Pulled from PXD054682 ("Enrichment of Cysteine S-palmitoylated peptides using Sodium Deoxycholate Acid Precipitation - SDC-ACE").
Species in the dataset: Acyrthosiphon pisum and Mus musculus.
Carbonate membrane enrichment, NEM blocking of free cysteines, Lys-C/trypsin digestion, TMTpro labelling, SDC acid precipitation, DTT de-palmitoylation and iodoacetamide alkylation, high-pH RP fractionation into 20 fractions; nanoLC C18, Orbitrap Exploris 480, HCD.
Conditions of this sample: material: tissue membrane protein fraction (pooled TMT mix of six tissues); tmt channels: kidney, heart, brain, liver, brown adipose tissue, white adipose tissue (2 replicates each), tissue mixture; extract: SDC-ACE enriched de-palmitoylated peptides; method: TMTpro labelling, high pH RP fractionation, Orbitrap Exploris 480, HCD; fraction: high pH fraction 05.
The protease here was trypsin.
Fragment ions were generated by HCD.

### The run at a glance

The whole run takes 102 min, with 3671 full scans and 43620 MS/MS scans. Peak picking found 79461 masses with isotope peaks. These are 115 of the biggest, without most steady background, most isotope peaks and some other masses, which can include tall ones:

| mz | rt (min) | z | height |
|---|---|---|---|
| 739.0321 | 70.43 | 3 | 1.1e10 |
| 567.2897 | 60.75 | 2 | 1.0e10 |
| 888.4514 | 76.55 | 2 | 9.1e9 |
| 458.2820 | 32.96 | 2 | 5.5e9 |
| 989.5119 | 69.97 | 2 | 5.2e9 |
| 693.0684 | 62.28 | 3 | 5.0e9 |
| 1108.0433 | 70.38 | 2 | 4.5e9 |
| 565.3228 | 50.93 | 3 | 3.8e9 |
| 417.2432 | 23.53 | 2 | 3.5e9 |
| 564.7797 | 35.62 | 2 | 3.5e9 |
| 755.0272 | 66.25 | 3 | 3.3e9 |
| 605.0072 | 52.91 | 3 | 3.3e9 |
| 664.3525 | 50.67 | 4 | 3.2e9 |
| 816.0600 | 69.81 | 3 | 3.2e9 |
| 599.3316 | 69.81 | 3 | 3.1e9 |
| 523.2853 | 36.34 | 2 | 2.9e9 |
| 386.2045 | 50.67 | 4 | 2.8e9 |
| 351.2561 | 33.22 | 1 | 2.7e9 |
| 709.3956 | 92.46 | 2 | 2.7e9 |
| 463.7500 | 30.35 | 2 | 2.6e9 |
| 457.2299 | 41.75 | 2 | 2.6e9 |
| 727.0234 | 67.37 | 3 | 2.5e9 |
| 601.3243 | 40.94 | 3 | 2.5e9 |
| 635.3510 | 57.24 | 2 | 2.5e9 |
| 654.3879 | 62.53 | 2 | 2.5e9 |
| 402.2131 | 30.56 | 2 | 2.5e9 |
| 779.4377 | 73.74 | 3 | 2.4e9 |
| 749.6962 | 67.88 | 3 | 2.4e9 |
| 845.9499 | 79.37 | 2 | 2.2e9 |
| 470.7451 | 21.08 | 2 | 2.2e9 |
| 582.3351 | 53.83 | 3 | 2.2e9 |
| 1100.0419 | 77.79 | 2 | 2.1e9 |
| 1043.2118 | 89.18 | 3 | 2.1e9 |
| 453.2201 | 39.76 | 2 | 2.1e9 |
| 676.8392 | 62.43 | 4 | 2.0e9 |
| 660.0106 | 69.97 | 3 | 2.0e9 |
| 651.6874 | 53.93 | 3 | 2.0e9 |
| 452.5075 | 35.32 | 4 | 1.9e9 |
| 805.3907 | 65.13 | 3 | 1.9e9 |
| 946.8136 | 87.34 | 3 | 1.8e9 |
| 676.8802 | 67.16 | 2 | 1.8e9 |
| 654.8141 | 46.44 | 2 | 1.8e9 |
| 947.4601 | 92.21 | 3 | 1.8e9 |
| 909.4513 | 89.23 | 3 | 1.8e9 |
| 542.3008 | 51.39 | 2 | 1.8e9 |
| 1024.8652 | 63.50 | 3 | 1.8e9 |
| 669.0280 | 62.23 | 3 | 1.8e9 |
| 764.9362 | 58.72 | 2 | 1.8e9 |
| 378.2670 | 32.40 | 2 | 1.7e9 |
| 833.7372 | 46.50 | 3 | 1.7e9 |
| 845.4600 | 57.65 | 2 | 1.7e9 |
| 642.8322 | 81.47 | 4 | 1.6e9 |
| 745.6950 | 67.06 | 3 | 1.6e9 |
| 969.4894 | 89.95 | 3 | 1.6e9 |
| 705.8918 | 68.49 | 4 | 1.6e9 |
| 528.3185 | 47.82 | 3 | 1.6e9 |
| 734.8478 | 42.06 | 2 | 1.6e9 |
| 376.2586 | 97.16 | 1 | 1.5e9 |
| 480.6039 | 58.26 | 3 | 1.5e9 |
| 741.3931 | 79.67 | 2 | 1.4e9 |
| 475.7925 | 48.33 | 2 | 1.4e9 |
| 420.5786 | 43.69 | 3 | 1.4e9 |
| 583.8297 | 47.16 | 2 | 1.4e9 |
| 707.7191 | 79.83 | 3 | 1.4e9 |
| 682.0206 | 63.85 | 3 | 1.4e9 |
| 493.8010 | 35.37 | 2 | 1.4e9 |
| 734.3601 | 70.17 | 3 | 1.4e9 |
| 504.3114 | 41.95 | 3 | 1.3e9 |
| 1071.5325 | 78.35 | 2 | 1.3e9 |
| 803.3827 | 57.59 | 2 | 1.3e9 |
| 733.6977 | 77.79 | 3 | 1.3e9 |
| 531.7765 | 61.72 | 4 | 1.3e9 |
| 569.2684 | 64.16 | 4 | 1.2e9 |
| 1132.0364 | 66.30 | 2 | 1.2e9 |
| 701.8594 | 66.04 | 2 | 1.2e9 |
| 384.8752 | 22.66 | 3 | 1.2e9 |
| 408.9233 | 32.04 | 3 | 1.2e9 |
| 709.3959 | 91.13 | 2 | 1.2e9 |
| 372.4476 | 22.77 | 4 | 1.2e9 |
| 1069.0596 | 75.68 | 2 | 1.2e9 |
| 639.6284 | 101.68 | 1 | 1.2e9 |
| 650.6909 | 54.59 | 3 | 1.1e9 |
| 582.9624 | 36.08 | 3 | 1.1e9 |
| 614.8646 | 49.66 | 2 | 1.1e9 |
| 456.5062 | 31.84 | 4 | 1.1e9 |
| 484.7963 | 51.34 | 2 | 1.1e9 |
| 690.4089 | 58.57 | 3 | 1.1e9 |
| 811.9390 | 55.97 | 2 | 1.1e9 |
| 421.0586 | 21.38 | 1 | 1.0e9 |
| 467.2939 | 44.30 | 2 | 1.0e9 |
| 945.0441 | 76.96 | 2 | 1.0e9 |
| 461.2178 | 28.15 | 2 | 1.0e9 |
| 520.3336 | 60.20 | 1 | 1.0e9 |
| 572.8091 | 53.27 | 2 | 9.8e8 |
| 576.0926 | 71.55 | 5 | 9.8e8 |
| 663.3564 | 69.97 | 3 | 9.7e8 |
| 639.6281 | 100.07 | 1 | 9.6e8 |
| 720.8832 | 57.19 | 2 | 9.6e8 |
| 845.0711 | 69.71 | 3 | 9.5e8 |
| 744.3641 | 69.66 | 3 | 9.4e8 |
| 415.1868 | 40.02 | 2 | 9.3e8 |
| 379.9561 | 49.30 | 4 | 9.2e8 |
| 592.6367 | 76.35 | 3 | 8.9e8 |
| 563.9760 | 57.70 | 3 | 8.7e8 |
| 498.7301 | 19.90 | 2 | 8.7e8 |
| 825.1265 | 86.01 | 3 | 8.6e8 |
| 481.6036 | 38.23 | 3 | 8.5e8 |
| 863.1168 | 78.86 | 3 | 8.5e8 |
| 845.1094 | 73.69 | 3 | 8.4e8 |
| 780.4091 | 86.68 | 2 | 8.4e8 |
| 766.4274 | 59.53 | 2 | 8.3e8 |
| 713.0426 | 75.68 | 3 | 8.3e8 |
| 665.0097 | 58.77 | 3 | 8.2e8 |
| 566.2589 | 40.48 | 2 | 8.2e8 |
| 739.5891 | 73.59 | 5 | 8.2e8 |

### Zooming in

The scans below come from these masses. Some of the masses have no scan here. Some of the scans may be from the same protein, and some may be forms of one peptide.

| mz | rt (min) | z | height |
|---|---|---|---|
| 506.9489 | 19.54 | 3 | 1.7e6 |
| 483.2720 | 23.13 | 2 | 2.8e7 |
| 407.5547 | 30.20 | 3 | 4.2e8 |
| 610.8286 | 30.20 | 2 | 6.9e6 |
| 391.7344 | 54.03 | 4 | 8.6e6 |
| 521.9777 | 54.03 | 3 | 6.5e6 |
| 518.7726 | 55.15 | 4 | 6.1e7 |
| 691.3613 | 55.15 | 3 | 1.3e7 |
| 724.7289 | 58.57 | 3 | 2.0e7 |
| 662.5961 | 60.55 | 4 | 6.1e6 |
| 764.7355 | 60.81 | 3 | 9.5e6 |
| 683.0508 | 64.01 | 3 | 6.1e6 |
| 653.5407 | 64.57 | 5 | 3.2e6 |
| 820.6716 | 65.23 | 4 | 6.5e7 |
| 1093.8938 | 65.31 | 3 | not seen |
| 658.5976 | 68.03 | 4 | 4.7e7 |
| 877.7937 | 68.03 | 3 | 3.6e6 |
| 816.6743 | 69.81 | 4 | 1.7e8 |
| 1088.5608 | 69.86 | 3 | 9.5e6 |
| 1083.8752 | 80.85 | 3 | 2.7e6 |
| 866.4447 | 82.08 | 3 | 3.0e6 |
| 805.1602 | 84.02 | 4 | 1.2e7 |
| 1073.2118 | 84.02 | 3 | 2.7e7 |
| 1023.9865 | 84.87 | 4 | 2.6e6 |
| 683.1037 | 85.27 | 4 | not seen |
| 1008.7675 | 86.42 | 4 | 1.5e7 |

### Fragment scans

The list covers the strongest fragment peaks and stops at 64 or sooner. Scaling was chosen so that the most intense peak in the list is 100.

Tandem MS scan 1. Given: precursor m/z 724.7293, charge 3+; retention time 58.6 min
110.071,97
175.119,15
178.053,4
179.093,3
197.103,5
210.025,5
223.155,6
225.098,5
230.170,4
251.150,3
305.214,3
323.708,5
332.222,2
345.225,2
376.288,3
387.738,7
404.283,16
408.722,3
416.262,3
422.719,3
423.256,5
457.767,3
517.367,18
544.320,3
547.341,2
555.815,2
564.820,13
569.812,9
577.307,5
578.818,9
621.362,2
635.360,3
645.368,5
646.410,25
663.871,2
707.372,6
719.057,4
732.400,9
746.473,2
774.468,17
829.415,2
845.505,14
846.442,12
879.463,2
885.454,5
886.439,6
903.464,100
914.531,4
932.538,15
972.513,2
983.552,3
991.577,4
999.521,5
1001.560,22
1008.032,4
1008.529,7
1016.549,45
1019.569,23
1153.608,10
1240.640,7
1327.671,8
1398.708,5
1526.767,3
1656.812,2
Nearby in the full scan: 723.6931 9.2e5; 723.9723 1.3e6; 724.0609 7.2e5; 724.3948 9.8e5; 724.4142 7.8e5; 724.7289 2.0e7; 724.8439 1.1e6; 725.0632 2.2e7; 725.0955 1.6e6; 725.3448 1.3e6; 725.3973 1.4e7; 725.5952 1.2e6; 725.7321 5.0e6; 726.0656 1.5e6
First choice: [TMTpro]-VLEQASSHIGNSTQAAVR
Chance of being right: 99%
Protein: Atlastin-3 (Atl3, Q91YH5)
What each peak is: 175.119 y1, 345.225 y3, 416.262 y4, 544.320 y5, 645.368 y6, 732.400 y7, 846.442 y8, 903.464 y9, 1016.549 y10, 1153.608 y11, 577.307 y11++, 1240.640 y12, 1327.671 y13, 1398.708 y14, 1526.767 y15, 404.283 b1, 517.367 b2, 646.410 b3, 774.468 b4, 845.505 b5, 932.538 b6, 1019.569 b7, 578.818 b8++, 635.360 b9++, 663.871 b10++, 829.415 y8-NH3, 885.454 y9-H2O, 886.439 y9-NH3, 914.531 b6-H2O, 1001.560 b7-H2O, 569.812 b8-H2O++, 376.288 a1, 746.473 a4, 991.577 a7, 719.057 precursor-NH3+++, 197.103 int SH-CO, 223.155 int HI-CO, 225.098 int SH, 251.150 int HI, 110.071 imm(H), 305.214 tag ion

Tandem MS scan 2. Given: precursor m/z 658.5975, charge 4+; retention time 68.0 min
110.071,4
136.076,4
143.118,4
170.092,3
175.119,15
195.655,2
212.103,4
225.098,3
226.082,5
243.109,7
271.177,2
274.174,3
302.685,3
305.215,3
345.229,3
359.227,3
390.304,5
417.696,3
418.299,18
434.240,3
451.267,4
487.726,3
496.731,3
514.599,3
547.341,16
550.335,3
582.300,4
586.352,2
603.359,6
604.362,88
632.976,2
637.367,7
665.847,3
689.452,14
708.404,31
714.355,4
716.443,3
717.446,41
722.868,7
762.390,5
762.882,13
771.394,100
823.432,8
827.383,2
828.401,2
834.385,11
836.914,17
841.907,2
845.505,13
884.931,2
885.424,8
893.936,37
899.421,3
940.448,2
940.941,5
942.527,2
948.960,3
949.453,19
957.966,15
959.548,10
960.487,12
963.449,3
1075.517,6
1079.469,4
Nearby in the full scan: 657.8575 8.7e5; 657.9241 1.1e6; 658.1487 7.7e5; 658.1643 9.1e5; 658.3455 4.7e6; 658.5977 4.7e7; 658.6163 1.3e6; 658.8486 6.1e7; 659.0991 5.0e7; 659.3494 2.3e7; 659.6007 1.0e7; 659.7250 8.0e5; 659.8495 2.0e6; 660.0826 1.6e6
First choice: [TMTpro]-IEGIQNMPNVRDHDASVYLR
Chance of being right: 99%
Protein: Sarcosine dehydrogenase, mitochondrial (Sardh, Q99LB7)
What each peak is: 175.119 y1, 451.267 y3, 550.335 y4, 637.367 y5, 708.404 y6, 823.432 y7, 960.487 y8, 1075.517 y9, 665.847 y11++, 722.868 y12++, 771.394 y13++, 514.599 y13+++, 836.914 y14++, 893.936 y15++, 957.966 y16++, 418.299 b1, 547.341 b2, 604.362 b3, 717.446 b4, 845.505 b5, 959.548 b6, 271.177 y2-NH3, 434.240 y3-NH3, 714.355 y12-NH3++, 762.390 y13-H2O++, 762.882 y13-NH3++, 828.401 y14-NH3++, 884.931 y15-H2O++, 885.424 y15-NH3++, 948.960 y16-H2O++, 949.453 y16-NH3++, 586.352 b3-H2O, 942.527 b6-NH3, 390.304 a1, 689.452 a4, 212.103 int PN, 243.109 int QN, 582.300 int PNVRD, 110.071 imm(H), 136.076 imm(Y), 305.215 tag ion

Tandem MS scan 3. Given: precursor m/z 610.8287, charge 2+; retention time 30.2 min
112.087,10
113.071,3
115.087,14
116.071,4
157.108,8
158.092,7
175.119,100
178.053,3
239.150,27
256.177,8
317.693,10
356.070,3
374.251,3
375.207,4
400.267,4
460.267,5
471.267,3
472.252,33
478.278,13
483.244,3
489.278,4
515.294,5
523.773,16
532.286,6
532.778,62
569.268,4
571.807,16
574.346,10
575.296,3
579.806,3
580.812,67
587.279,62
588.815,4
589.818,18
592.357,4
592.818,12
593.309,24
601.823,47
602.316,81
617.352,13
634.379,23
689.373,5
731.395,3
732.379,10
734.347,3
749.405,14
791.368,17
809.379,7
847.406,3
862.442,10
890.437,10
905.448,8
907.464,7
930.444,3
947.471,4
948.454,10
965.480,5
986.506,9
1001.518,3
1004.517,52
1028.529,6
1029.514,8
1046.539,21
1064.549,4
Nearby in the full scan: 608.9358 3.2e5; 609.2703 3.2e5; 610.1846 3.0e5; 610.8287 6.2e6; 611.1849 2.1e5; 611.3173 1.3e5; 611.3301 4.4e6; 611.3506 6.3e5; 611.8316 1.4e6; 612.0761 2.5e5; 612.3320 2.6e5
First choice: VRTDDFGVRR
Chance of being right: 99%
Protein: Sarcosine dehydrogenase, mitochondrial (Sardh, Q99LB7)
What each peak is: 175.119 y1, 634.379 y5, 317.693 y5++, 749.405 y6, 375.207 y6++, 965.480 y8, 483.244 y8++, 256.177 b2, 472.252 b4, 587.279 b5, 734.347 b6, 791.368 b7, 890.437 b8, 1046.539 b9, 523.773 b9++, 157.108 y1-H2O, 158.092 y1-NH3, 617.352 y5-NH3, 731.395 y6-H2O, 732.379 y6-NH3, 847.406 y7-NH3, 947.471 y8-H2O, 948.454 y8-NH3, 239.150 b2-NH3, 569.268 b5-H2O, 1028.529 b9-H2O, 1029.514 b9-NH3, 862.442 a8, 601.823 precursor-H2O++, 602.316 precursor-NH3++, 460.267 int FGVR, 112.087 imm(R-NH3)

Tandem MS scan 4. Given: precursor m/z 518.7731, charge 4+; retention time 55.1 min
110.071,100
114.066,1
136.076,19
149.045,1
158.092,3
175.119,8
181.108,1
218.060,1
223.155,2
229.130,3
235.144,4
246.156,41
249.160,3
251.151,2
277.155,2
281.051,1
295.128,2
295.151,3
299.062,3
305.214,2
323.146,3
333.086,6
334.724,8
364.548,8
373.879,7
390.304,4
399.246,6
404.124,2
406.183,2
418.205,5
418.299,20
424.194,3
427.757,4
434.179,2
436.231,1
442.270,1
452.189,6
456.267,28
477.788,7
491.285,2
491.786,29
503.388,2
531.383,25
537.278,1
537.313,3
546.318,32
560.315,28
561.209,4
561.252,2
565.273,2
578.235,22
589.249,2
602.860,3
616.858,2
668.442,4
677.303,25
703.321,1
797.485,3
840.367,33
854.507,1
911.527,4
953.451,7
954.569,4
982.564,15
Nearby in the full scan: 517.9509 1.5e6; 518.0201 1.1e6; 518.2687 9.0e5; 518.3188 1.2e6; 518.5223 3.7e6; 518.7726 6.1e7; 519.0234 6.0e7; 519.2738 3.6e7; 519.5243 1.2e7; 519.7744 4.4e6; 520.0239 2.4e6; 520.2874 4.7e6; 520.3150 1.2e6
First choice: [TMTpro]-LIHEGGAHIYVC[Carbamidomethyl]GDAR
Chance of being right: 99%
Protein: NADPH--cytochrome P450 reductase (Por, P37040)
What each peak is: 175.119 y1, 246.156 y2, 418.205 y4, 578.235 y5, 677.303 y6, 840.367 y7, 953.451 y8, 418.299 b1, 531.383 b2, 668.442 b3, 334.724 b3++, 797.485 b4, 399.246 b4++, 854.507 b5, 427.757 b5++, 911.527 b6, 456.267 b6++, 982.564 b7, 491.786 b7++, 560.315 b8++, 373.879 b8+++, 616.858 b9++, 158.092 y1-NH3, 229.130 y2-NH3, 561.209 y5-NH3, 390.304 a1, 503.388 a2, 954.569 a7, 218.060 int C[Carbamidomethyl]G, 223.155 int IH-CO, 249.160 int IY-CO, 251.151 int IH, 277.155 int IY, 323.146 int GGAH, 333.086 int C[Carbamidomethyl]GD, 404.124 int C[Carbamidomethyl]GDA, 110.071 imm(H), 136.076 imm(Y), 305.214 tag ion

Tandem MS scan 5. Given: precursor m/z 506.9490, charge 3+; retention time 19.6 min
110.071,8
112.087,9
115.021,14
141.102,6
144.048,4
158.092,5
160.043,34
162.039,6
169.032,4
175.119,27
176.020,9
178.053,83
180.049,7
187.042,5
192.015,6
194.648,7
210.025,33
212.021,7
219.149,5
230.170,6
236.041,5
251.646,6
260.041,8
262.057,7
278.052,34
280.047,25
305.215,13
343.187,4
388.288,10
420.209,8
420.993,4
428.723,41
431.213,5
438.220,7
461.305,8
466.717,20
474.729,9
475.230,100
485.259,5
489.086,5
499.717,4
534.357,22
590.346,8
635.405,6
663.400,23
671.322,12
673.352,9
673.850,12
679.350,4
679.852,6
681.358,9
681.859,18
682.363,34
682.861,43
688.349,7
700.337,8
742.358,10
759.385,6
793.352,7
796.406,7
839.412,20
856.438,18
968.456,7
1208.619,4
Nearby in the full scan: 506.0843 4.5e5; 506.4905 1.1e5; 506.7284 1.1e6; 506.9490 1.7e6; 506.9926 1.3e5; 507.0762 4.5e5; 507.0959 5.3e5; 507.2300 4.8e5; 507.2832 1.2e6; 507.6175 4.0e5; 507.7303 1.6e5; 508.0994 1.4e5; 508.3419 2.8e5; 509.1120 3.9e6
First choice: TK[TMTpro]EPAGENGRR
Chance of being right: 99%
Protein: NADPH--cytochrome P450 reductase (Por, P37040)
What each peak is: 175.119 y1, 251.646 y4++, 688.349 y6, 759.385 y7, 856.438 y8, 428.723 y8++, 534.357 b2, 663.400 b3, 158.092 y1-NH3, 485.259 y4-NH3, 671.322 y6-NH3, 742.358 y7-NH3, 839.412 y8-NH3, 420.209 y8-NH3++, 968.456 y9-NH3, 635.405 a3, 112.087 imm(R-NH3), 305.215 tag ion

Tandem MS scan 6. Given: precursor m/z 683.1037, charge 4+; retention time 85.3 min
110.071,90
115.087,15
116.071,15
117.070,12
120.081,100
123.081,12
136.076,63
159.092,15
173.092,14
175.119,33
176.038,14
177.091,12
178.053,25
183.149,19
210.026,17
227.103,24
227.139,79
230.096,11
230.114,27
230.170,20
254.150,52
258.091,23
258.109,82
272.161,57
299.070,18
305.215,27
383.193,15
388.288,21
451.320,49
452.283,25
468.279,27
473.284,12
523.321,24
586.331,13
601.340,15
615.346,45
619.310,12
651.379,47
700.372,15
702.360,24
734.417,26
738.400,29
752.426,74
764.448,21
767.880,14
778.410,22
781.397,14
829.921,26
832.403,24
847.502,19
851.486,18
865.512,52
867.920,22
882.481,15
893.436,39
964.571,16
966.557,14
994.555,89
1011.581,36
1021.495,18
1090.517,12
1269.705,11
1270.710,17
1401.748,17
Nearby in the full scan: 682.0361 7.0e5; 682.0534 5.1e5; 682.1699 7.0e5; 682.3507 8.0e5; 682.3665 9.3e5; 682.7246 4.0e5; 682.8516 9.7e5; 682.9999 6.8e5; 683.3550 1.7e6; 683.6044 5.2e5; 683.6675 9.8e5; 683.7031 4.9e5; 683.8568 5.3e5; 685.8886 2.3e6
First choice: [TMTpro]-LSFTDHPTAEMEAISLAALHDR
Chance of being right: 90%
Protein: Phosphoribosylformylglycinamidine synthase (Pfas, Q5SUR0)
What each peak is: 175.119 y1, 882.481 y8, 702.360 b10++, 767.880 b11++, 832.403 b12++, 867.920 b13++, 110.071 imm(H), 120.081 imm(F), 305.215 tag ion

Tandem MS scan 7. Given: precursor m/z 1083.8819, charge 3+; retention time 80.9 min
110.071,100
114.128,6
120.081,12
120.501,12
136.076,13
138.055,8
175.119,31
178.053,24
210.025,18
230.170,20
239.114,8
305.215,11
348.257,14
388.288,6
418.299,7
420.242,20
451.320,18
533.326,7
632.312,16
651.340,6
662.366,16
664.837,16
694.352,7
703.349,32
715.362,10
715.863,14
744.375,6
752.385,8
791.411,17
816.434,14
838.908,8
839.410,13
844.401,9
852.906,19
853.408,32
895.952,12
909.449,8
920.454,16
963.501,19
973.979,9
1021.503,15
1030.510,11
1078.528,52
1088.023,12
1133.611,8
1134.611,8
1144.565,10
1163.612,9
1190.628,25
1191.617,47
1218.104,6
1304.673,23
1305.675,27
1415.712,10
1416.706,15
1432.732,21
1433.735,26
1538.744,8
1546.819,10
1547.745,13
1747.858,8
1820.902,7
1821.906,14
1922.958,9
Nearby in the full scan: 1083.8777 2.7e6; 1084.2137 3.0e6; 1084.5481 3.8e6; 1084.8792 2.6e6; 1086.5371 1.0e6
First choice: [TMTpro]-DLEEETGLHTGW[Dioxidation]IQNGGLFIASNQQR
Chance of being right: 85%
Protein: Sarcosine dehydrogenase, mitochondrial (Sardh, Q99LB7)
What each peak is: 175.119 y1, 632.312 y5, 703.349 y6, 816.434 y7, 963.501 y8, 1133.611 y10, 1190.628 y11, 1304.673 y12, 1432.732 y13, 1820.902 y16, 420.242 b1, 533.326 b2, 662.366 b3, 791.411 b4, 920.454 b5, 1021.503 b6, 1078.528 b7, 1191.617 b8, 664.837 b9++, 715.362 b10++, 852.906 b12++, 909.449 b13++, 1163.612 a8, 239.114 int HT, 110.071 imm(H), 120.081 imm(F), 305.215 tag ion, 715.863 b10++ isotope, 853.408 b12++ isotope, 1134.611 y10 isotope, 1305.675 y12 isotope, 1433.735 y13 isotope, 1821.906 y16 isotope

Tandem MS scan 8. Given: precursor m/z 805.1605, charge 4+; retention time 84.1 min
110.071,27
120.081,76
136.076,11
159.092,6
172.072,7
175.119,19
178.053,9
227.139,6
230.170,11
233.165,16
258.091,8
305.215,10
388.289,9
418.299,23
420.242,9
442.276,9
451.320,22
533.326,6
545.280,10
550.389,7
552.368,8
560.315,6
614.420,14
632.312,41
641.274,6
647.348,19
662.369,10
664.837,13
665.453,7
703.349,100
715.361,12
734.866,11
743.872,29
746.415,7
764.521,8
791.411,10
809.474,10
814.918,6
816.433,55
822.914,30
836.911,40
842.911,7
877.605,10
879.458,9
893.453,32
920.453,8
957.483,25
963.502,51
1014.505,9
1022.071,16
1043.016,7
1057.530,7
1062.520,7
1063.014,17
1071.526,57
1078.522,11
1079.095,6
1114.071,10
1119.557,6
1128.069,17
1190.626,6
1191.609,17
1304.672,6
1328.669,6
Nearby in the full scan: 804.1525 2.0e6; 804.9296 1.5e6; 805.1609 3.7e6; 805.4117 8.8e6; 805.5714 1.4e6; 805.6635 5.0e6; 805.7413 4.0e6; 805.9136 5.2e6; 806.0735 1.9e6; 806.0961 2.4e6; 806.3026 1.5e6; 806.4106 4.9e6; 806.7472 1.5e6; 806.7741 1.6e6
Against scan 7, this peptide measures about 32.01 Da lighter. Recurring here: that scan's b10++, y1, y5, y6, y7, y8, y11 and y12. Moved by the same mass, divided by the ion's charge: that scan's b12++ to 836.911, b13++ to 893.453.
First choice: [TMTpro]-DLEEETGLHTGWIQNGGLFIASNQQR
Chance of being right: 99%
Protein: Sarcosine dehydrogenase, mitochondrial (Sardh, Q99LB7)
What each peak is: 175.119 y1, 545.280 y4, 632.312 y5, 703.349 y6, 816.433 y7, 963.502 y8, 1190.626 y11, 1304.672 y12, 420.242 b1, 533.326 b2, 662.369 b3, 791.411 b4, 920.453 b5, 1078.522 b7, 1191.609 b8, 1328.669 b9, 664.837 b9++, 715.361 b10++, 743.872 b11++, 836.911 b12++, 893.453 b13++, 957.483 b14++, 1014.505 b15++, 1043.016 b16++, 1071.526 b17++, 1128.069 b18++, 734.866 b11-H2O++, 1062.520 b17-H2O++, 1063.014 b17-NH3++, 1119.557 b18-NH3++, 172.072 int NG, 110.071 imm(H), 120.081 imm(F), 159.092 imm(W), 305.215 tag ion

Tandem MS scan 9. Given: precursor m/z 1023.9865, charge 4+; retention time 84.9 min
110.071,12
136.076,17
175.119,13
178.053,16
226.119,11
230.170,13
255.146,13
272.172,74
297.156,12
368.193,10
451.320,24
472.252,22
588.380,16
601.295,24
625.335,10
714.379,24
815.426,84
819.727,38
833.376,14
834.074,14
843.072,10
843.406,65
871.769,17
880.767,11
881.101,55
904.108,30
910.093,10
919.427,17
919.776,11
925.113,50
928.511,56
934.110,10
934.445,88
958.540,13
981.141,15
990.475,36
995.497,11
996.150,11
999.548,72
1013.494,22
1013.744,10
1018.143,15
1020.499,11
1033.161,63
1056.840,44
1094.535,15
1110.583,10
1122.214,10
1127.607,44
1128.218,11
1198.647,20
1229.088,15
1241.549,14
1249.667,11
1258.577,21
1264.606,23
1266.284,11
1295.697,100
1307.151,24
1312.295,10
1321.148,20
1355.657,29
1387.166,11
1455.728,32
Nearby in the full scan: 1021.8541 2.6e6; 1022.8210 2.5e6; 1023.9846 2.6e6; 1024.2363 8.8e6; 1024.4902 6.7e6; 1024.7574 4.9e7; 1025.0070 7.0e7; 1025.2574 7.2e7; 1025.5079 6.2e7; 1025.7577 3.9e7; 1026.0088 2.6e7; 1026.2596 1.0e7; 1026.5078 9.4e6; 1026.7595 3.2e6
First choice: QGWERPGWFNPQETAQVLDYDYYGAYGNQAHK[TMTpro]
Chance of being right: 60%
Protein: Sarcosine dehydrogenase, mitochondrial (Sardh, Q99LB7), if the peptide is right
What each peak is: 451.320 y1, 588.380 y2, 958.540 y6, 1249.667 y9, 625.335 y9++, 1258.577 b10, 1241.549 b10-NH3, 110.071 imm(H), 136.076 imm(Y)

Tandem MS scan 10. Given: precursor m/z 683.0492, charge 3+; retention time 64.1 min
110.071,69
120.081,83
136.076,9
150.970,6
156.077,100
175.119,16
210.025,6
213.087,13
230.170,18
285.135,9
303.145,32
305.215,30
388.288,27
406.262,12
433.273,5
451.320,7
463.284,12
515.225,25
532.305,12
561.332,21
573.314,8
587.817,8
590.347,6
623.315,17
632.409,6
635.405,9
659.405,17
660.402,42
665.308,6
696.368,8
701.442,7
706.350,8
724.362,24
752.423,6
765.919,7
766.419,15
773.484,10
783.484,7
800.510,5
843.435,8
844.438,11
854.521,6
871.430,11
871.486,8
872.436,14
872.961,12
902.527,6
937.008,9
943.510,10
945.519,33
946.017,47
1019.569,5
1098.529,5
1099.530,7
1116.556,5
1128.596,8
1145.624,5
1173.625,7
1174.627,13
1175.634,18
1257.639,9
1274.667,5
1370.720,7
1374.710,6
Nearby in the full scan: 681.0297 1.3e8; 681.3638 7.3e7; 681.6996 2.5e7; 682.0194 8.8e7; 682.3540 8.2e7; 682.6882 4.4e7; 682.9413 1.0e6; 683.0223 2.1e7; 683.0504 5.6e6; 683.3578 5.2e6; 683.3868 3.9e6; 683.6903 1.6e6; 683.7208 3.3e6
First choice: [TMTpro]-GAQVIENC[Carbamidomethyl]AVTGIRVR
Chance of being right: 90%
Protein: Sarcosine dehydrogenase, mitochondrial (Sardh, Q99LB7)
What each peak is: 175.119 y1, 701.442 y6, 800.510 y7, 1145.624 y10, 573.314 y10++, 1274.667 y11, 433.273 b2, 561.332 b3, 660.402 b4, 773.484 b5, 902.527 b6, 783.484 y7-NH3, 854.521 y8-NH3, 1128.596 y10-NH3, 1257.639 y11-NH3, 1370.720 y12-NH3, 632.409 a4, 305.215 tag ion
Likely also present: [TMTpro]-TGC[Carbamidomethyl]TFPEK[TMTpro]PDFH (3+, m/z 682.02): 156.077 y1, 303.145 y2, 463.284 b2, 515.225 y4, 623.315 b3, 724.362 b4, 871.430 b5, 1173.625 y7

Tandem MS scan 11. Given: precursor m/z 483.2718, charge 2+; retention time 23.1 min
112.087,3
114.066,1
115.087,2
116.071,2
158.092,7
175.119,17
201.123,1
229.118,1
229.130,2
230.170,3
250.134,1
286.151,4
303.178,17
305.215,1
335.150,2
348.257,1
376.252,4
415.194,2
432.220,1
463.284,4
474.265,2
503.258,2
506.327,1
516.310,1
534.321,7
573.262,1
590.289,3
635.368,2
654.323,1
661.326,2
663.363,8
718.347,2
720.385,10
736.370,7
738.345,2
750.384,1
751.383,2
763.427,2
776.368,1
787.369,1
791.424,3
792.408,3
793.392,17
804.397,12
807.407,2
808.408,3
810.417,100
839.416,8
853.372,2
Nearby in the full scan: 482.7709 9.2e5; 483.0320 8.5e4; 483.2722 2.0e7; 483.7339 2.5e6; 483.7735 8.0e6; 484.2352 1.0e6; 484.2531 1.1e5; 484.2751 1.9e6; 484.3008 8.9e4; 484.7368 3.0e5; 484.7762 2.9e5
First choice: [TMTpro]-ASAEGAR
Chance of being right: 99%
Protein: Sodium-dependent glucose transporter 1A (Mfsd4b1, Q8VCV9)
What each peak is: 175.119 y1, 303.178 y3, 432.220 y4, 503.258 y5, 590.289 y6, 376.252 b1, 463.284 b2, 534.321 b3, 663.363 b4, 720.385 b5, 791.424 b6, 158.092 y1-NH3, 229.130 y2-NH3, 286.151 y3-NH3, 415.194 y4-NH3, 573.262 y6-NH3, 516.310 b3-H2O, 348.257 a1, 506.327 a3, 635.368 a4, 763.427 a6, 474.265 precursor-H2O++, 112.087 imm(R-NH3), 305.215 tag ion

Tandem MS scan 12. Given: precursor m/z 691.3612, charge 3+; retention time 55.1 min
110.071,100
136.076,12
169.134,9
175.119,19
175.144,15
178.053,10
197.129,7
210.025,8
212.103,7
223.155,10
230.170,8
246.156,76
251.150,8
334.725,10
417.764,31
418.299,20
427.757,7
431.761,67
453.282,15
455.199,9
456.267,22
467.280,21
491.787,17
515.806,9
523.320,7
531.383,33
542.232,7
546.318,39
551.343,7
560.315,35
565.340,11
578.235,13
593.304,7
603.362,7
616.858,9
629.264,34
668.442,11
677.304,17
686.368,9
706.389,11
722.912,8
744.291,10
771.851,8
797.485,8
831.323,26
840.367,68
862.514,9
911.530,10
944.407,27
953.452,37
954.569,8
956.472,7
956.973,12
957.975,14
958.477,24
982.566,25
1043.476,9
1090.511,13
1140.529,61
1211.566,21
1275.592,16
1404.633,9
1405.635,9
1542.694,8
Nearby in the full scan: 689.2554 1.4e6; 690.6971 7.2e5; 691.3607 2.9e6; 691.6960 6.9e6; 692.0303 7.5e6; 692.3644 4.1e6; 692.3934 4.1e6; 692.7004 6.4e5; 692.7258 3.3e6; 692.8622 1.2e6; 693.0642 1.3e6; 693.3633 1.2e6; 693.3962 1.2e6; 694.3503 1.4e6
Same neutral mass as scan 4, in a different charge state and at about the same time. Recurring here: scan 4's b8++, b9++, y1, y2, y5, y6, y7 and y8.
First choice: [TMTpro]-LIHEGGAHIYVC[Carbamidomethyl]GDAR
Chance of being right: 99%
Protein: NADPH--cytochrome P450 reductase (Por, P37040)
What each peak is: 175.119 y1, 246.156 y2, 578.235 y5, 677.304 y6, 840.367 y7, 953.452 y8, 1090.511 y9, 1275.592 y12, 1404.633 y13, 418.299 b1, 531.383 b2, 668.442 b3, 334.725 b3++, 797.485 b4, 427.757 b5++, 911.530 b6, 456.267 b6++, 982.566 b7, 491.787 b7++, 560.315 b8++, 616.858 b9++, 954.569 a7, 223.155 int IH-CO, 251.150 int IH, 110.071 imm(H), 136.076 imm(Y), 1405.635 y13 isotope

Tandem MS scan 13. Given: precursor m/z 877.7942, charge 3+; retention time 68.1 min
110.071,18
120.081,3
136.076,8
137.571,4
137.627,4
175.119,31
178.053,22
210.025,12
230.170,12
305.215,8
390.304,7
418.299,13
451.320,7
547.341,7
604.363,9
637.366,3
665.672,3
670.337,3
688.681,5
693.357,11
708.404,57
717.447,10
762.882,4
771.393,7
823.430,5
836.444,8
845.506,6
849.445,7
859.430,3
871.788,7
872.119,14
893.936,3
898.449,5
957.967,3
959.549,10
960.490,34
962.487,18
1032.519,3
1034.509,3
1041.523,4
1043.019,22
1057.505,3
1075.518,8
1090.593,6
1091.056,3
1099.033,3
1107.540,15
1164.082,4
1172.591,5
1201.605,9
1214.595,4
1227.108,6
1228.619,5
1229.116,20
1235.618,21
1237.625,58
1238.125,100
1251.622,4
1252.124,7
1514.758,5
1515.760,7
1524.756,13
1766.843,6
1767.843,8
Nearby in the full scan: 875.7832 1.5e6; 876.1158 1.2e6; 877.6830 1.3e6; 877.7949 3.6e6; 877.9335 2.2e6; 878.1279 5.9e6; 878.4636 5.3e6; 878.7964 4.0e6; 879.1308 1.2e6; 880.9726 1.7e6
Same neutral mass as scan 2, in a different charge state and at about the same time. Recurring here: that scan's y5, y6, y7, y8, y9, y13++, y15++ and y16++.
First choice: [TMTpro]-IEGIQNMPNVRDHDASVYLR
Chance of being right: 99%
Protein: Sarcosine dehydrogenase, mitochondrial (Sardh, Q99LB7)
What each peak is: 175.119 y1, 637.366 y5, 708.404 y6, 823.430 y7, 960.490 y8, 1075.518 y9, 771.393 y13++, 893.936 y15++, 957.967 y16++, 1043.019 y18++, 1107.540 y19++, 418.299 b1, 547.341 b2, 604.363 b3, 717.447 b4, 845.506 b5, 959.549 b6, 1090.593 b7, 836.444 b12++, 962.487 b14++, 1041.523 b16++, 1091.056 b17++, 1172.591 b18++, 1057.505 y9-H2O, 1214.595 y10-NH3, 1524.756 y13-NH3, 762.882 y13-NH3++, 1034.509 y18-NH3++, 1099.033 y19-NH3++, 1032.519 b16-H2O++, 1164.082 b18-NH3++, 390.304 a1, 871.788 precursor-H2O+++, 872.119 precursor-NH3+++, 110.071 imm(H), 136.076 imm(Y), 305.215 tag ion

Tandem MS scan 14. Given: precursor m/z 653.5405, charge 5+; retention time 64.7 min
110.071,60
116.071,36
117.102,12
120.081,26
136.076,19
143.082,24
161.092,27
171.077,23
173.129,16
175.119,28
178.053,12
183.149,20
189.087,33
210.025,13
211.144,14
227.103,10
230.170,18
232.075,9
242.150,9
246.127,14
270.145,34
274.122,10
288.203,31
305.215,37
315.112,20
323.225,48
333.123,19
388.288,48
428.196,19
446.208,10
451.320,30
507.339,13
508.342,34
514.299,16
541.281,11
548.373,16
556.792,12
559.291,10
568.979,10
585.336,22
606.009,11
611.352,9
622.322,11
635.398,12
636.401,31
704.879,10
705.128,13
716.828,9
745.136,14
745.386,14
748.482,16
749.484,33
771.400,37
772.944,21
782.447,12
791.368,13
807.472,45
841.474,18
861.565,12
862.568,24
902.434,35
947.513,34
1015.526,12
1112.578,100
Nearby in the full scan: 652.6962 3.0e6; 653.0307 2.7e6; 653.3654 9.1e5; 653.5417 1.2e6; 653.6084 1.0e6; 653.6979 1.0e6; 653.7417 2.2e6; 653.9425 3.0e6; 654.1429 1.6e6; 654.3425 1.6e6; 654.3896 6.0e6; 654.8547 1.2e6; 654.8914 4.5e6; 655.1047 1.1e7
First choice: [TMTpro]-STVC[Carbamidomethyl]GPESFTPDHK[TMTpro]PLMGEAPELR
Chance of being right: 90%
Protein: Sarcosine dehydrogenase, mitochondrial (Sardh, Q99LB7)
What each peak is: 175.119 y1, 288.203 y2, 514.299 y4, 585.336 y5, 771.400 y7, 902.434 y8, 1015.526 y9, 1112.578 y10, 556.792 y10++, 772.944 y11++, 841.474 y12++, 947.513 y14++, 315.112 int C[Carbamidomethyl]GP, 782.447 int PDHK[TMTpro], 110.071 imm(H), 120.081 imm(F), 305.215 tag ion

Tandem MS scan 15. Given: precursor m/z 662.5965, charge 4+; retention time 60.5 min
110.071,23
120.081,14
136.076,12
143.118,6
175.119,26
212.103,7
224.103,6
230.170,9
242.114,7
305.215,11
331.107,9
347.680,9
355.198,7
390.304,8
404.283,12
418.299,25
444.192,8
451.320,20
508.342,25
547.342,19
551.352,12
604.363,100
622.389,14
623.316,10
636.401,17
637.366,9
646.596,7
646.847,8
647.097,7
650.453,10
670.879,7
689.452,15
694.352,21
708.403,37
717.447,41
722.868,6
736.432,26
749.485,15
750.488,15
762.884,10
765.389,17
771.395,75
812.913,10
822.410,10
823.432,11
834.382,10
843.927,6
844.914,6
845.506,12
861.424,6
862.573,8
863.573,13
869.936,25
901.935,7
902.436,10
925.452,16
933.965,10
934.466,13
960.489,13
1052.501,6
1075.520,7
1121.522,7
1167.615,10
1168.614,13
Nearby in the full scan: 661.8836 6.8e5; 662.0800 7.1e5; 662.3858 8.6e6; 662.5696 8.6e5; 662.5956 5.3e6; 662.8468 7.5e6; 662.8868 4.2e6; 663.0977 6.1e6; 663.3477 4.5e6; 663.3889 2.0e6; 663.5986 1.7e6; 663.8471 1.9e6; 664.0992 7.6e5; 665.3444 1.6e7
Against scan 2, this peptide measures about 16.00 Da heavier. Shared peaks include that scan's y1, y5, y6, y7, y8, y9, y12++ and y13++. Moved by the same mass, divided by the ion's charge: scan 2's y14++ to 844.914, y15++ to 901.935.
First choice: [TMTpro]-IEGIQNM[Oxidation]PNVRDHDASVYLR
Chance of being right: 99%
Protein: Sarcosine dehydrogenase, mitochondrial (Sardh, Q99LB7)
What each peak is: 175.119 y1, 637.366 y5, 708.403 y6, 823.432 y7, 960.489 y8, 1075.520 y9, 722.868 y12++, 771.395 y13++, 844.914 y14++, 901.935 y15++, 418.299 b1, 547.342 b2, 604.363 b3, 717.447 b4, 845.506 b5, 762.884 y13-NH3++, 812.913 y14-CH4SO++, 869.936 y15-CH4SO++, 390.304 a1, 689.452 a4, 646.596 precursor-CH4SO++++, 212.103 int PN, 110.071 imm(H), 136.076 imm(Y), 305.215 tag ion, 646.847 precursor-CH4SO++++ isotope, 647.097 precursor-CH4SO++++ 2nd isotope, 902.436 y15++ isotope

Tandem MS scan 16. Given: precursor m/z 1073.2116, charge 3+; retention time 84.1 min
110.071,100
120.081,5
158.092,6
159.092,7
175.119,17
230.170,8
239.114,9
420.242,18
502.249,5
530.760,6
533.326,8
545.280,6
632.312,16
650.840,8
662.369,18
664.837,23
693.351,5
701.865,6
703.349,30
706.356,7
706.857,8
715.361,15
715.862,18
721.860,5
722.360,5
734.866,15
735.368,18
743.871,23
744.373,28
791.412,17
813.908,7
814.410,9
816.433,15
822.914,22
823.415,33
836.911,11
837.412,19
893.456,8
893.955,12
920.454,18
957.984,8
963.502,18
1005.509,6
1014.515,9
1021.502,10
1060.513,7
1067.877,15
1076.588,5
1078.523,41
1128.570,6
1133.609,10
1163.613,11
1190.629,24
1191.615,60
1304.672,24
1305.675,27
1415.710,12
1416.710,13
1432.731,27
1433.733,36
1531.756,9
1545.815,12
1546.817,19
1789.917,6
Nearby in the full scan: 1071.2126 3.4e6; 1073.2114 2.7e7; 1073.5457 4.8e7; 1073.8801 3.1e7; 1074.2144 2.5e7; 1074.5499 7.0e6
Same neutral mass as scan 8, at another charge and at about the same time. Recurring here: scan 8's y1, y4, y5, y6, y7, y8, y11 and y12.
First choice: [TMTpro]-DLEEETGLHTGWIQNGGLFIASNQQR
Chance of being right: 99%
Protein: Sarcosine dehydrogenase, mitochondrial (Sardh, Q99LB7)
What each peak is: 175.119 y1, 545.280 y4, 632.312 y5, 703.349 y6, 816.433 y7, 963.502 y8, 1076.588 y9, 1133.609 y10, 1190.629 y11, 1304.672 y12, 1432.731 y13, 1545.815 y14, 420.242 b1, 533.326 b2, 662.369 b3, 791.412 b4, 920.454 b5, 1021.502 b6, 1078.523 b7, 1191.615 b8, 664.837 b9++, 715.361 b10++, 743.871 b11++, 836.911 b12++, 893.456 b13++, 158.092 y1-NH3, 1415.710 y13-NH3, 1060.513 b7-H2O, 706.356 b10-H2O++, 734.866 b11-H2O++, 1005.509 b15-H2O++, 1163.613 a8, 239.114 int HT, 110.071 imm(H), 120.081 imm(F), 159.092 imm(W), 706.857 b10-H2O++ isotope, 715.862 b10++ isotope, 735.368 b11-H2O++ isotope, 744.373 b11++ isotope, 837.412 b12++ isotope, 893.955 b13++ isotope, 1305.675 y12 isotope, 1416.710 y13-NH3 isotope, 1433.733 y13 isotope, 1546.817 y14 isotope

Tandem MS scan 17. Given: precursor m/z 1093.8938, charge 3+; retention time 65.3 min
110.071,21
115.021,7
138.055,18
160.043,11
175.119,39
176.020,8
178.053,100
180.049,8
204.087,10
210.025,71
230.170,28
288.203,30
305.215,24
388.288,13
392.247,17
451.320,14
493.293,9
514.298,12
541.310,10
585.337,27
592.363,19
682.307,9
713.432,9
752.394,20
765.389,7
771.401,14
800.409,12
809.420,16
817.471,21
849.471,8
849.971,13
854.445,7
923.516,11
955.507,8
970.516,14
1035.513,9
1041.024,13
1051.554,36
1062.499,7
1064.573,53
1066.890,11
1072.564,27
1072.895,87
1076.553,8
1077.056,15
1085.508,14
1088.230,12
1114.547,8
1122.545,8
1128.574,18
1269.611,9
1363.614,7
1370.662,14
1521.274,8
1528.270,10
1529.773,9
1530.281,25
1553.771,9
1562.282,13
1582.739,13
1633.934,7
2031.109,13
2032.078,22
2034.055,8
Against scan 14, this peptide measures about 15.99 Da heavier. Recurring here: scan 14's y1, y2, y4, y5 and y7. Moved by the same mass, divided by the ion's charge: scan 14's y10 to 1128.574, y12++ to 849.471, y14++ to 955.507.
First choice: [TMTpro]-STVC[Carbamidomethyl]GPESFTPDHK[TMTpro]PLM[Oxidation]GEAPELR
Chance of being right: 99%
Protein: Sarcosine dehydrogenase, mitochondrial (Sardh, Q99LB7)
What each peak is: 175.119 y1, 288.203 y2, 514.298 y4, 585.337 y5, 771.401 y7, 1128.574 y10, 849.471 y12++, 955.507 y14++, 392.247 b1, 493.293 b2, 592.363 b3, 752.394 b4, 809.420 b5, 1035.513 b7, 1122.545 b8, 1269.611 b9, 1370.662 b10, 1582.739 b12, 1076.553 b14++, 1064.573 y10-CH4SO, 1633.934 y12-CH4SO, 817.471 y12-CH4SO++, 923.516 y14-CH4SO++, 1072.564 precursor-CH4SO+++, 110.071 imm(H), 305.215 tag ion, 849.971 y12++ isotope, 1072.895 precursor-CH4SO+++ isotope, 1077.056 b14++ isotope

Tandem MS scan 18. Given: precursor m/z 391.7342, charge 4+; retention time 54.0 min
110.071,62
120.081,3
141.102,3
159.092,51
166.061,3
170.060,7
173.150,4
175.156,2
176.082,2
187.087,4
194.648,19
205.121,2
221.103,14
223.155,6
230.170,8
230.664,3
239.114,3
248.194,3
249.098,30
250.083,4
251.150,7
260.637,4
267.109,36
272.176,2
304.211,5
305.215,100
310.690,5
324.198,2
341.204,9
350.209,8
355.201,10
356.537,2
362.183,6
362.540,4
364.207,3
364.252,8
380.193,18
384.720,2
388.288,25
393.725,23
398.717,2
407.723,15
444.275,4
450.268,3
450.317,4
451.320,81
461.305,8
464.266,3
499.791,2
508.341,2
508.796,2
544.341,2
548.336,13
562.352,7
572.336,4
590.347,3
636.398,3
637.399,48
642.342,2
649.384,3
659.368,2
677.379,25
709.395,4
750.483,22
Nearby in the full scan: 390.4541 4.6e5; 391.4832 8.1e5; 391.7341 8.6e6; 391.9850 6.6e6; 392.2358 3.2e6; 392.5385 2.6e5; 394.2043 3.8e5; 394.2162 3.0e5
First choice: DK[TMTpro]EHLWK[TMTpro]
Chance of being right: 99%
Protein: NADPH--cytochrome P450 reductase (Por, P37040)
What each peak is: 451.320 y1, 637.399 y2, 750.483 y3, 444.275 y4++, 508.796 y5++, 548.336 b2, 677.379 b3, 407.723 b4++, 464.266 b5++, 310.690 y2-NH3++, 499.791 y5-H2O++, 659.368 b3-H2O, 398.717 b4-H2O++, 649.384 a3, 223.155 int HL-CO, 239.114 int EH-CO, 249.098 int EH-H2O, 251.150 int HL, 267.109 int EH, 362.183 int EHL-H2O, 380.193 int EHL, 544.341 int K[TMTpro]E-H2O, 562.352 int K[TMTpro]E, 110.071 imm(H), 159.092 imm(W), 305.215 tag ion

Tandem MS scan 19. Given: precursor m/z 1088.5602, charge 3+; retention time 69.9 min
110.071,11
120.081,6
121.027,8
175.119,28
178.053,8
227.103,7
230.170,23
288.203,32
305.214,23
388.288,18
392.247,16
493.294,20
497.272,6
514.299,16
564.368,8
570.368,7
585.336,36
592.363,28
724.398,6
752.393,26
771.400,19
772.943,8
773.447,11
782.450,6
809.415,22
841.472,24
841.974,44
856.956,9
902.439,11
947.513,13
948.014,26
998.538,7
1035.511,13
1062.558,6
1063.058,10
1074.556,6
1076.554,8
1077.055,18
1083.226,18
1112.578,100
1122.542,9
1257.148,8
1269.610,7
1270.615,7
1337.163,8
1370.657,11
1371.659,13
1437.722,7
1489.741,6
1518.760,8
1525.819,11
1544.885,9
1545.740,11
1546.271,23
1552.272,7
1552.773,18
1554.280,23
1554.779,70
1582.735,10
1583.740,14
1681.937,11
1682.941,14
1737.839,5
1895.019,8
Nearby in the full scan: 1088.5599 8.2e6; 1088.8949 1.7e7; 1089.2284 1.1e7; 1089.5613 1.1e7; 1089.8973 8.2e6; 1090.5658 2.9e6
Same neutral mass as scan 14, in a different charge state, but 5 min later. Recurring here: scan 14's y4, y5, y7, y8, y10, y11++, y12++ and y14++.
First choice: [TMTpro]-STVC[Carbamidomethyl]GPESFTPDHK[TMTpro]PLMGEAPELR
Chance of being right: 99%
Protein: Sarcosine dehydrogenase, mitochondrial (Sardh, Q99LB7)
What each peak is: 175.119 y1, 288.203 y2, 514.299 y4, 585.336 y5, 771.400 y7, 902.439 y8, 1112.578 y10, 1544.885 y11, 772.943 y11++, 1681.937 y12, 841.472 y12++, 947.513 y14++, 392.247 b1, 493.294 b2, 592.363 b3, 752.393 b4, 809.415 b5, 1035.511 b7, 1122.542 b8, 1269.610 b9, 1370.657 b10, 1582.735 b12, 1076.554 b14++, 497.272 y4-NH3, 1062.558 y16-H2O++, 1063.058 y16-NH3++, 564.368 a3, 724.398 a4, 227.103 int PE, 570.368 int HK[TMTpro], 782.450 int PDHK[TMTpro], 110.071 imm(H), 120.081 imm(F), 305.214 tag ion, 773.447 y11++ isotope, 841.974 y12++ isotope, 948.014 y14++ isotope, 1077.055 b14++ isotope, 1270.615 b9 isotope, 1371.659 b10 isotope, 1583.740 b12 isotope, 1682.941 y12 isotope

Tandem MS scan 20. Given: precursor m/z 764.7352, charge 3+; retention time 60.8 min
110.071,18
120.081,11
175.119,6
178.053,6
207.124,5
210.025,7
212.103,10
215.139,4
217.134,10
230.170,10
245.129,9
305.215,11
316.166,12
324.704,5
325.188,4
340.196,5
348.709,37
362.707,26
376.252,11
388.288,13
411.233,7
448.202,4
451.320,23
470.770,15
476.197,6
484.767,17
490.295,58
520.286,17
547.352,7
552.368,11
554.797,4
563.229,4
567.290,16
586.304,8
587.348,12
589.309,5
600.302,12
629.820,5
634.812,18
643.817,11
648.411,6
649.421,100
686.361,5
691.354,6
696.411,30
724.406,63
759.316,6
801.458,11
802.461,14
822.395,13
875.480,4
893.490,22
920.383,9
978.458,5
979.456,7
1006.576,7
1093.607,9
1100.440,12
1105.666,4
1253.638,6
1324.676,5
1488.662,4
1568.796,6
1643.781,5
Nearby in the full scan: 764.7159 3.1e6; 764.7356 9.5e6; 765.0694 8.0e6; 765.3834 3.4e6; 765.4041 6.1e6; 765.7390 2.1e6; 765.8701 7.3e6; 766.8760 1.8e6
First choice: [TMTpro]-ANPHPFAC[Carbamidomethyl]SIEDPTK[TMTpro]
Chance of being right: 99%
Protein: Sorting nexin-33 (Snx33, Q4VAA7)
What each peak is: 451.320 y1, 552.368 y2, 649.421 y3, 893.490 y5, 1006.576 y6, 1093.607 y7, 1253.638 y8, 1324.676 y9, 1568.796 y11, 376.252 b1, 490.295 b2, 587.348 b3, 724.406 b4, 362.707 b4++, 411.233 b5++, 484.767 b6++, 520.286 b7++, 600.302 b8++, 643.817 b9++, 1643.781 b12, 822.395 b12++, 875.480 y5-H2O, 634.812 b9-H2O++, 691.354 b10-H2O++, 696.411 a4, 212.103 int NP, 217.134 int PF-CO, 245.129 int PF, 316.166 int PFA, 476.197 int PFAC[Carbamidomethyl], 563.229 int PFAC[Carbamidomethyl]S, 110.071 imm(H), 120.081 imm(F), 305.215 tag ion

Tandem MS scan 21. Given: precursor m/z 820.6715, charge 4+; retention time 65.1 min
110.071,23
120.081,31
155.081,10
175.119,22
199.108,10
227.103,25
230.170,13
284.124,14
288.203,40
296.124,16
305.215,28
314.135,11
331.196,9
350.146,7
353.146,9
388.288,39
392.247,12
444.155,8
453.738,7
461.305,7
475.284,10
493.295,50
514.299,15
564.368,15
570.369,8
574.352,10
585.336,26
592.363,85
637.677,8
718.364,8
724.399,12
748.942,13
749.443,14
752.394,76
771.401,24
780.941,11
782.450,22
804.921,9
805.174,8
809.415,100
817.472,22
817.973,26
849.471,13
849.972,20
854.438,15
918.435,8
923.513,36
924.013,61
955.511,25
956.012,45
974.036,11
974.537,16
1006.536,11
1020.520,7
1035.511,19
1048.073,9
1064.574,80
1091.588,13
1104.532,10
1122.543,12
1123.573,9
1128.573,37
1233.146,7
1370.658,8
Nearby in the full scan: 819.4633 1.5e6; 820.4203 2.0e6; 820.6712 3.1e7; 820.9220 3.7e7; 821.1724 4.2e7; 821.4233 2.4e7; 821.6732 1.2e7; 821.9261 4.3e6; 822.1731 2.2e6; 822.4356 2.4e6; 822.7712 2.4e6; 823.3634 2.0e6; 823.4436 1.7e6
Same neutral mass as scan 17, at another charge and at about the same time. Recurring here: that scan's y1, y2, y4, y5, y7, y10, y12++ and y14++.
First choice: [TMTpro]-STVC[Carbamidomethyl]GPESFTPDHK[TMTpro]PLM[Oxidation]GEAPELR
Chance of being right: 99%
Protein: Sarcosine dehydrogenase, mitochondrial (Sardh, Q99LB7)
What each peak is: 175.119 y1, 288.203 y2, 514.299 y4, 585.336 y5, 771.401 y7, 918.435 y8, 1128.573 y10, 780.941 y11++, 849.471 y12++, 955.511 y14++, 392.247 b1, 493.295 b2, 592.363 b3, 752.394 b4, 809.415 b5, 1035.511 b7, 1122.543 b8, 1370.658 b10, 854.438 y8-CH4SO, 1064.574 y10-CH4SO, 748.942 y11-CH4SO++, 817.472 y12-CH4SO++, 923.513 y14-CH4SO++, 475.284 b2-H2O, 574.352 b3-H2O, 1104.532 b8-H2O, 564.368 a3, 724.399 a4, 155.081 int GP, 199.108 int TP, 227.103 int PE, 284.124 int GPE, 296.124 int PES-H2O, 314.135 int PES, 350.146 int PDH, 444.155 int C[Carbamidomethyl]GPE, 570.369 int HK[TMTpro], 782.450 int PDHK[TMTpro], 110.071 imm(H), 120.081 imm(F), 305.215 tag ion, 749.443 y11-CH4SO++ isotope, 817.973 y12-CH4SO++ isotope, 849.972 y12++ isotope, 924.013 y14-CH4SO++ isotope, 956.012 y14++ isotope

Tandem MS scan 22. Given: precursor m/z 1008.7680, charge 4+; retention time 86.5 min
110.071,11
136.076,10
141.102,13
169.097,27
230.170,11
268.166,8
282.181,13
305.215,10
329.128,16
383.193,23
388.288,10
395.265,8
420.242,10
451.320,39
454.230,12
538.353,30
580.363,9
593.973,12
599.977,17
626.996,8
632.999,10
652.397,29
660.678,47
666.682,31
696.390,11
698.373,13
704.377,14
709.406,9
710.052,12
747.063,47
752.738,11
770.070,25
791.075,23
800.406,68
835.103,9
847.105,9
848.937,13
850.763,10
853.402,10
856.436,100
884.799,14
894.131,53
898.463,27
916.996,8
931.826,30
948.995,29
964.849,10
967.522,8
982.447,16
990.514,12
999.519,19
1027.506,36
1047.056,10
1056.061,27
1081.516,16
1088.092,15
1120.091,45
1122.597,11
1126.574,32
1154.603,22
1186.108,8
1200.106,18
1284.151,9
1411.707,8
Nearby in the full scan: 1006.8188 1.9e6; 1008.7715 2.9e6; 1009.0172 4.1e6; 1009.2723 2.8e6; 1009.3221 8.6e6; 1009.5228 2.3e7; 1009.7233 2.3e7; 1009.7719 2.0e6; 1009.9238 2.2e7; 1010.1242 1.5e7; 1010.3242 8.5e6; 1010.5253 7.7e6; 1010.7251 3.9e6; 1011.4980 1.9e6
First choice: [TMTpro]-DIYYNNMEEIC[Carbamidomethyl]GGEK[TMTpro]PYLSPDILEEK[TMTpro]
Chance of being right: 60%
Protein: Atlastin-3 (Atl3, Q91YH5), if the peptide is right
What each peak is: 451.320 y1, 580.363 y2, 709.406 y3, 420.242 b1, 696.390 b3, 136.076 imm(Y), 305.215 tag ion

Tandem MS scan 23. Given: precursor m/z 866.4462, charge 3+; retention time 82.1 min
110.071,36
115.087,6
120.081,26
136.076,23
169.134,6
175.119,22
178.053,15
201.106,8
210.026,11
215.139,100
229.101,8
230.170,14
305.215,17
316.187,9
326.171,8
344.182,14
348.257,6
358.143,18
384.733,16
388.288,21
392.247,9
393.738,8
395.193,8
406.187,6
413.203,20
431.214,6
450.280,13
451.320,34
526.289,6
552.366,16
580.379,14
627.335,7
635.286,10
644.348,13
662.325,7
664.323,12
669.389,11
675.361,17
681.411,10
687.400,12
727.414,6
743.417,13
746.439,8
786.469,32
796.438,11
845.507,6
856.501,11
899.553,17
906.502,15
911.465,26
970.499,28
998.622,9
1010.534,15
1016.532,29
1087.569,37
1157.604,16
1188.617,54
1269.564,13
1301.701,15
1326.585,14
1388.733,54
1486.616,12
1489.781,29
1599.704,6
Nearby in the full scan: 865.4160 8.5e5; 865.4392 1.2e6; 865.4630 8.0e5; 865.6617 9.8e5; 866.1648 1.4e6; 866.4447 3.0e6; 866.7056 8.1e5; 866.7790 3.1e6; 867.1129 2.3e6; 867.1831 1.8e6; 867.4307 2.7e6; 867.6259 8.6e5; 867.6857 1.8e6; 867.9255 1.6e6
First choice: [TMTpro]-SPPTVLVIC[Carbamidomethyl]GPGNN[Ammonia-loss]GGDGLVC[Carbamidomethyl]AR
Chance of being right: 35%
Next best: [TMTpro]-SPPTVLVIC[Carbamidomethyl]GPGN[Ammonia-loss]NGGDGLVC[Carbamidomethyl]AR [35%]
The doubt is over which residue is modified.
Protein: NAD(P)H-hydrate epimerase (Naxe, Q8K4Z3), if the peptide is right
What each peak is, taking the likeliest candidate: 175.119 y1, 406.187 y3, 675.361 y6, 1269.564 y13, 635.286 y13++, 1326.585 y14, 1486.616 y15, 1599.704 y16, 392.247 b1, 687.400 b4, 786.469 b5, 899.553 b6, 998.622 b7, 669.389 b4-H2O, 305.215 tag ion

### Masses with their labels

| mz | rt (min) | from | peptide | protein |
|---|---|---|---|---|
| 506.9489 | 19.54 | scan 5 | TK[TMTpro]EPAGENGRR | Por |
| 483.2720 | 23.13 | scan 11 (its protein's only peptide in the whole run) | [TMTpro]-ASAEGAR | Mfsd4b1 (rests on one peptide) |
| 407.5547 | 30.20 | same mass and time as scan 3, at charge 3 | VRTDDFGVRR | Sardh |
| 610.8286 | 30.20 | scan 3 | VRTDDFGVRR | Sardh |
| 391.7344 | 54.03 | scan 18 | DK[TMTpro]EHLWK[TMTpro] | Por |
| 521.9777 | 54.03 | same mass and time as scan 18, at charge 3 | DK[TMTpro]EHLWK[TMTpro] | Por |
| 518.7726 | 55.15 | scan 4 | [TMTpro]-LIHEGGAHIYVC[Carbamidomethyl]GDAR | Por |
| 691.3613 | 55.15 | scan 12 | [TMTpro]-LIHEGGAHIYVC[Carbamidomethyl]GDAR | Por |
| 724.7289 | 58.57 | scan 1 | [TMTpro]-VLEQASSHIGNSTQAAVR | Atl3 |
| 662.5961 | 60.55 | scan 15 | [TMTpro]-IEGIQNM[Oxidation]PNVRDHDASVYLR | Sardh |
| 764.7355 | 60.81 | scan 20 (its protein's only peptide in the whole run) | [TMTpro]-ANPHPFAC[Carbamidomethyl]SIEDPTK[TMTpro] | Snx33 (rests on one peptide) |
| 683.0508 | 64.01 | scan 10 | [TMTpro]-GAQVIENC[Carbamidomethyl]AVTGIRVR | Sardh |
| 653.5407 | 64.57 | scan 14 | [TMTpro]-STVC[Carbamidomethyl]GPESFTPDHK[TMTpro]PLMGEAPELR | Sardh |
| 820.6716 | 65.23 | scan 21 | [TMTpro]-STVC[Carbamidomethyl]GPESFTPDHK[TMTpro]PLM[Oxidation]GEAPELR | Sardh |
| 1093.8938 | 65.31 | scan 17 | [TMTpro]-STVC[Carbamidomethyl]GPESFTPDHK[TMTpro]PLM[Oxidation]GEAPELR | Sardh |
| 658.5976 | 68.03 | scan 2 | [TMTpro]-IEGIQNMPNVRDHDASVYLR | Sardh |
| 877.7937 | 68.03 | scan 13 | [TMTpro]-IEGIQNMPNVRDHDASVYLR | Sardh |
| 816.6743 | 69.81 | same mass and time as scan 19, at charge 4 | [TMTpro]-STVC[Carbamidomethyl]GPESFTPDHK[TMTpro]PLMGEAPELR | Sardh |
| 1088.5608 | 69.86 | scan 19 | [TMTpro]-STVC[Carbamidomethyl]GPESFTPDHK[TMTpro]PLMGEAPELR | Sardh |
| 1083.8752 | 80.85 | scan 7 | [TMTpro]-DLEEETGLHTGW[Dioxidation]IQNGGLFIASNQQR | Sardh |
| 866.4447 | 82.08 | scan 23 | [TMTpro]-SPPTVLVIC[Carbamidomethyl]GPGNN[Ammonia-loss]GGDGLVC[Carbamidomethyl]AR (only a guess) | Naxe, if the peptide is right |
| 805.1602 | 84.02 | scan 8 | [TMTpro]-DLEEETGLHTGWIQNGGLFIASNQQR | Sardh |
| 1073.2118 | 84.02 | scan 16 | [TMTpro]-DLEEETGLHTGWIQNGGLFIASNQQR | Sardh |
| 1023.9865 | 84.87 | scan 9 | QGWERPGWFNPQETAQVLDYDYYGAYGNQAHK[TMTpro] (uncertain) | Sardh, if the peptide is right |
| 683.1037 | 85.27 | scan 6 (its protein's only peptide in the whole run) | [TMTpro]-LSFTDHPTAEMEAISLAALHDR | Pfas (rests on one peptide) |
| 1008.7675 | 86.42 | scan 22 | [TMTpro]-DIYYNNMEEIC[Carbamidomethyl]GGEK[TMTpro]PYLSPDILEEK[TMTpro] (uncertain) | Atl3, if the peptide is right |

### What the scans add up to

- Scans 2, 3, 7, 8, 10, 13, 14, 15, 16, 17, 19 and 21: 5 peptides of Sarcosine dehydrogenase, mitochondrial (Sardh, Q99LB7). These scans cover residues 137-162, 229-252, 302-321 and 379-402 of its 919 residues. Scan 9 may belong here too.
- Scans 4, 5, 12 and 18: 3 peptides of NADPH--cytochrome P450 reductase (Por, P37040). These scans cover residues 496-506 and 612-634 of its 678 residues.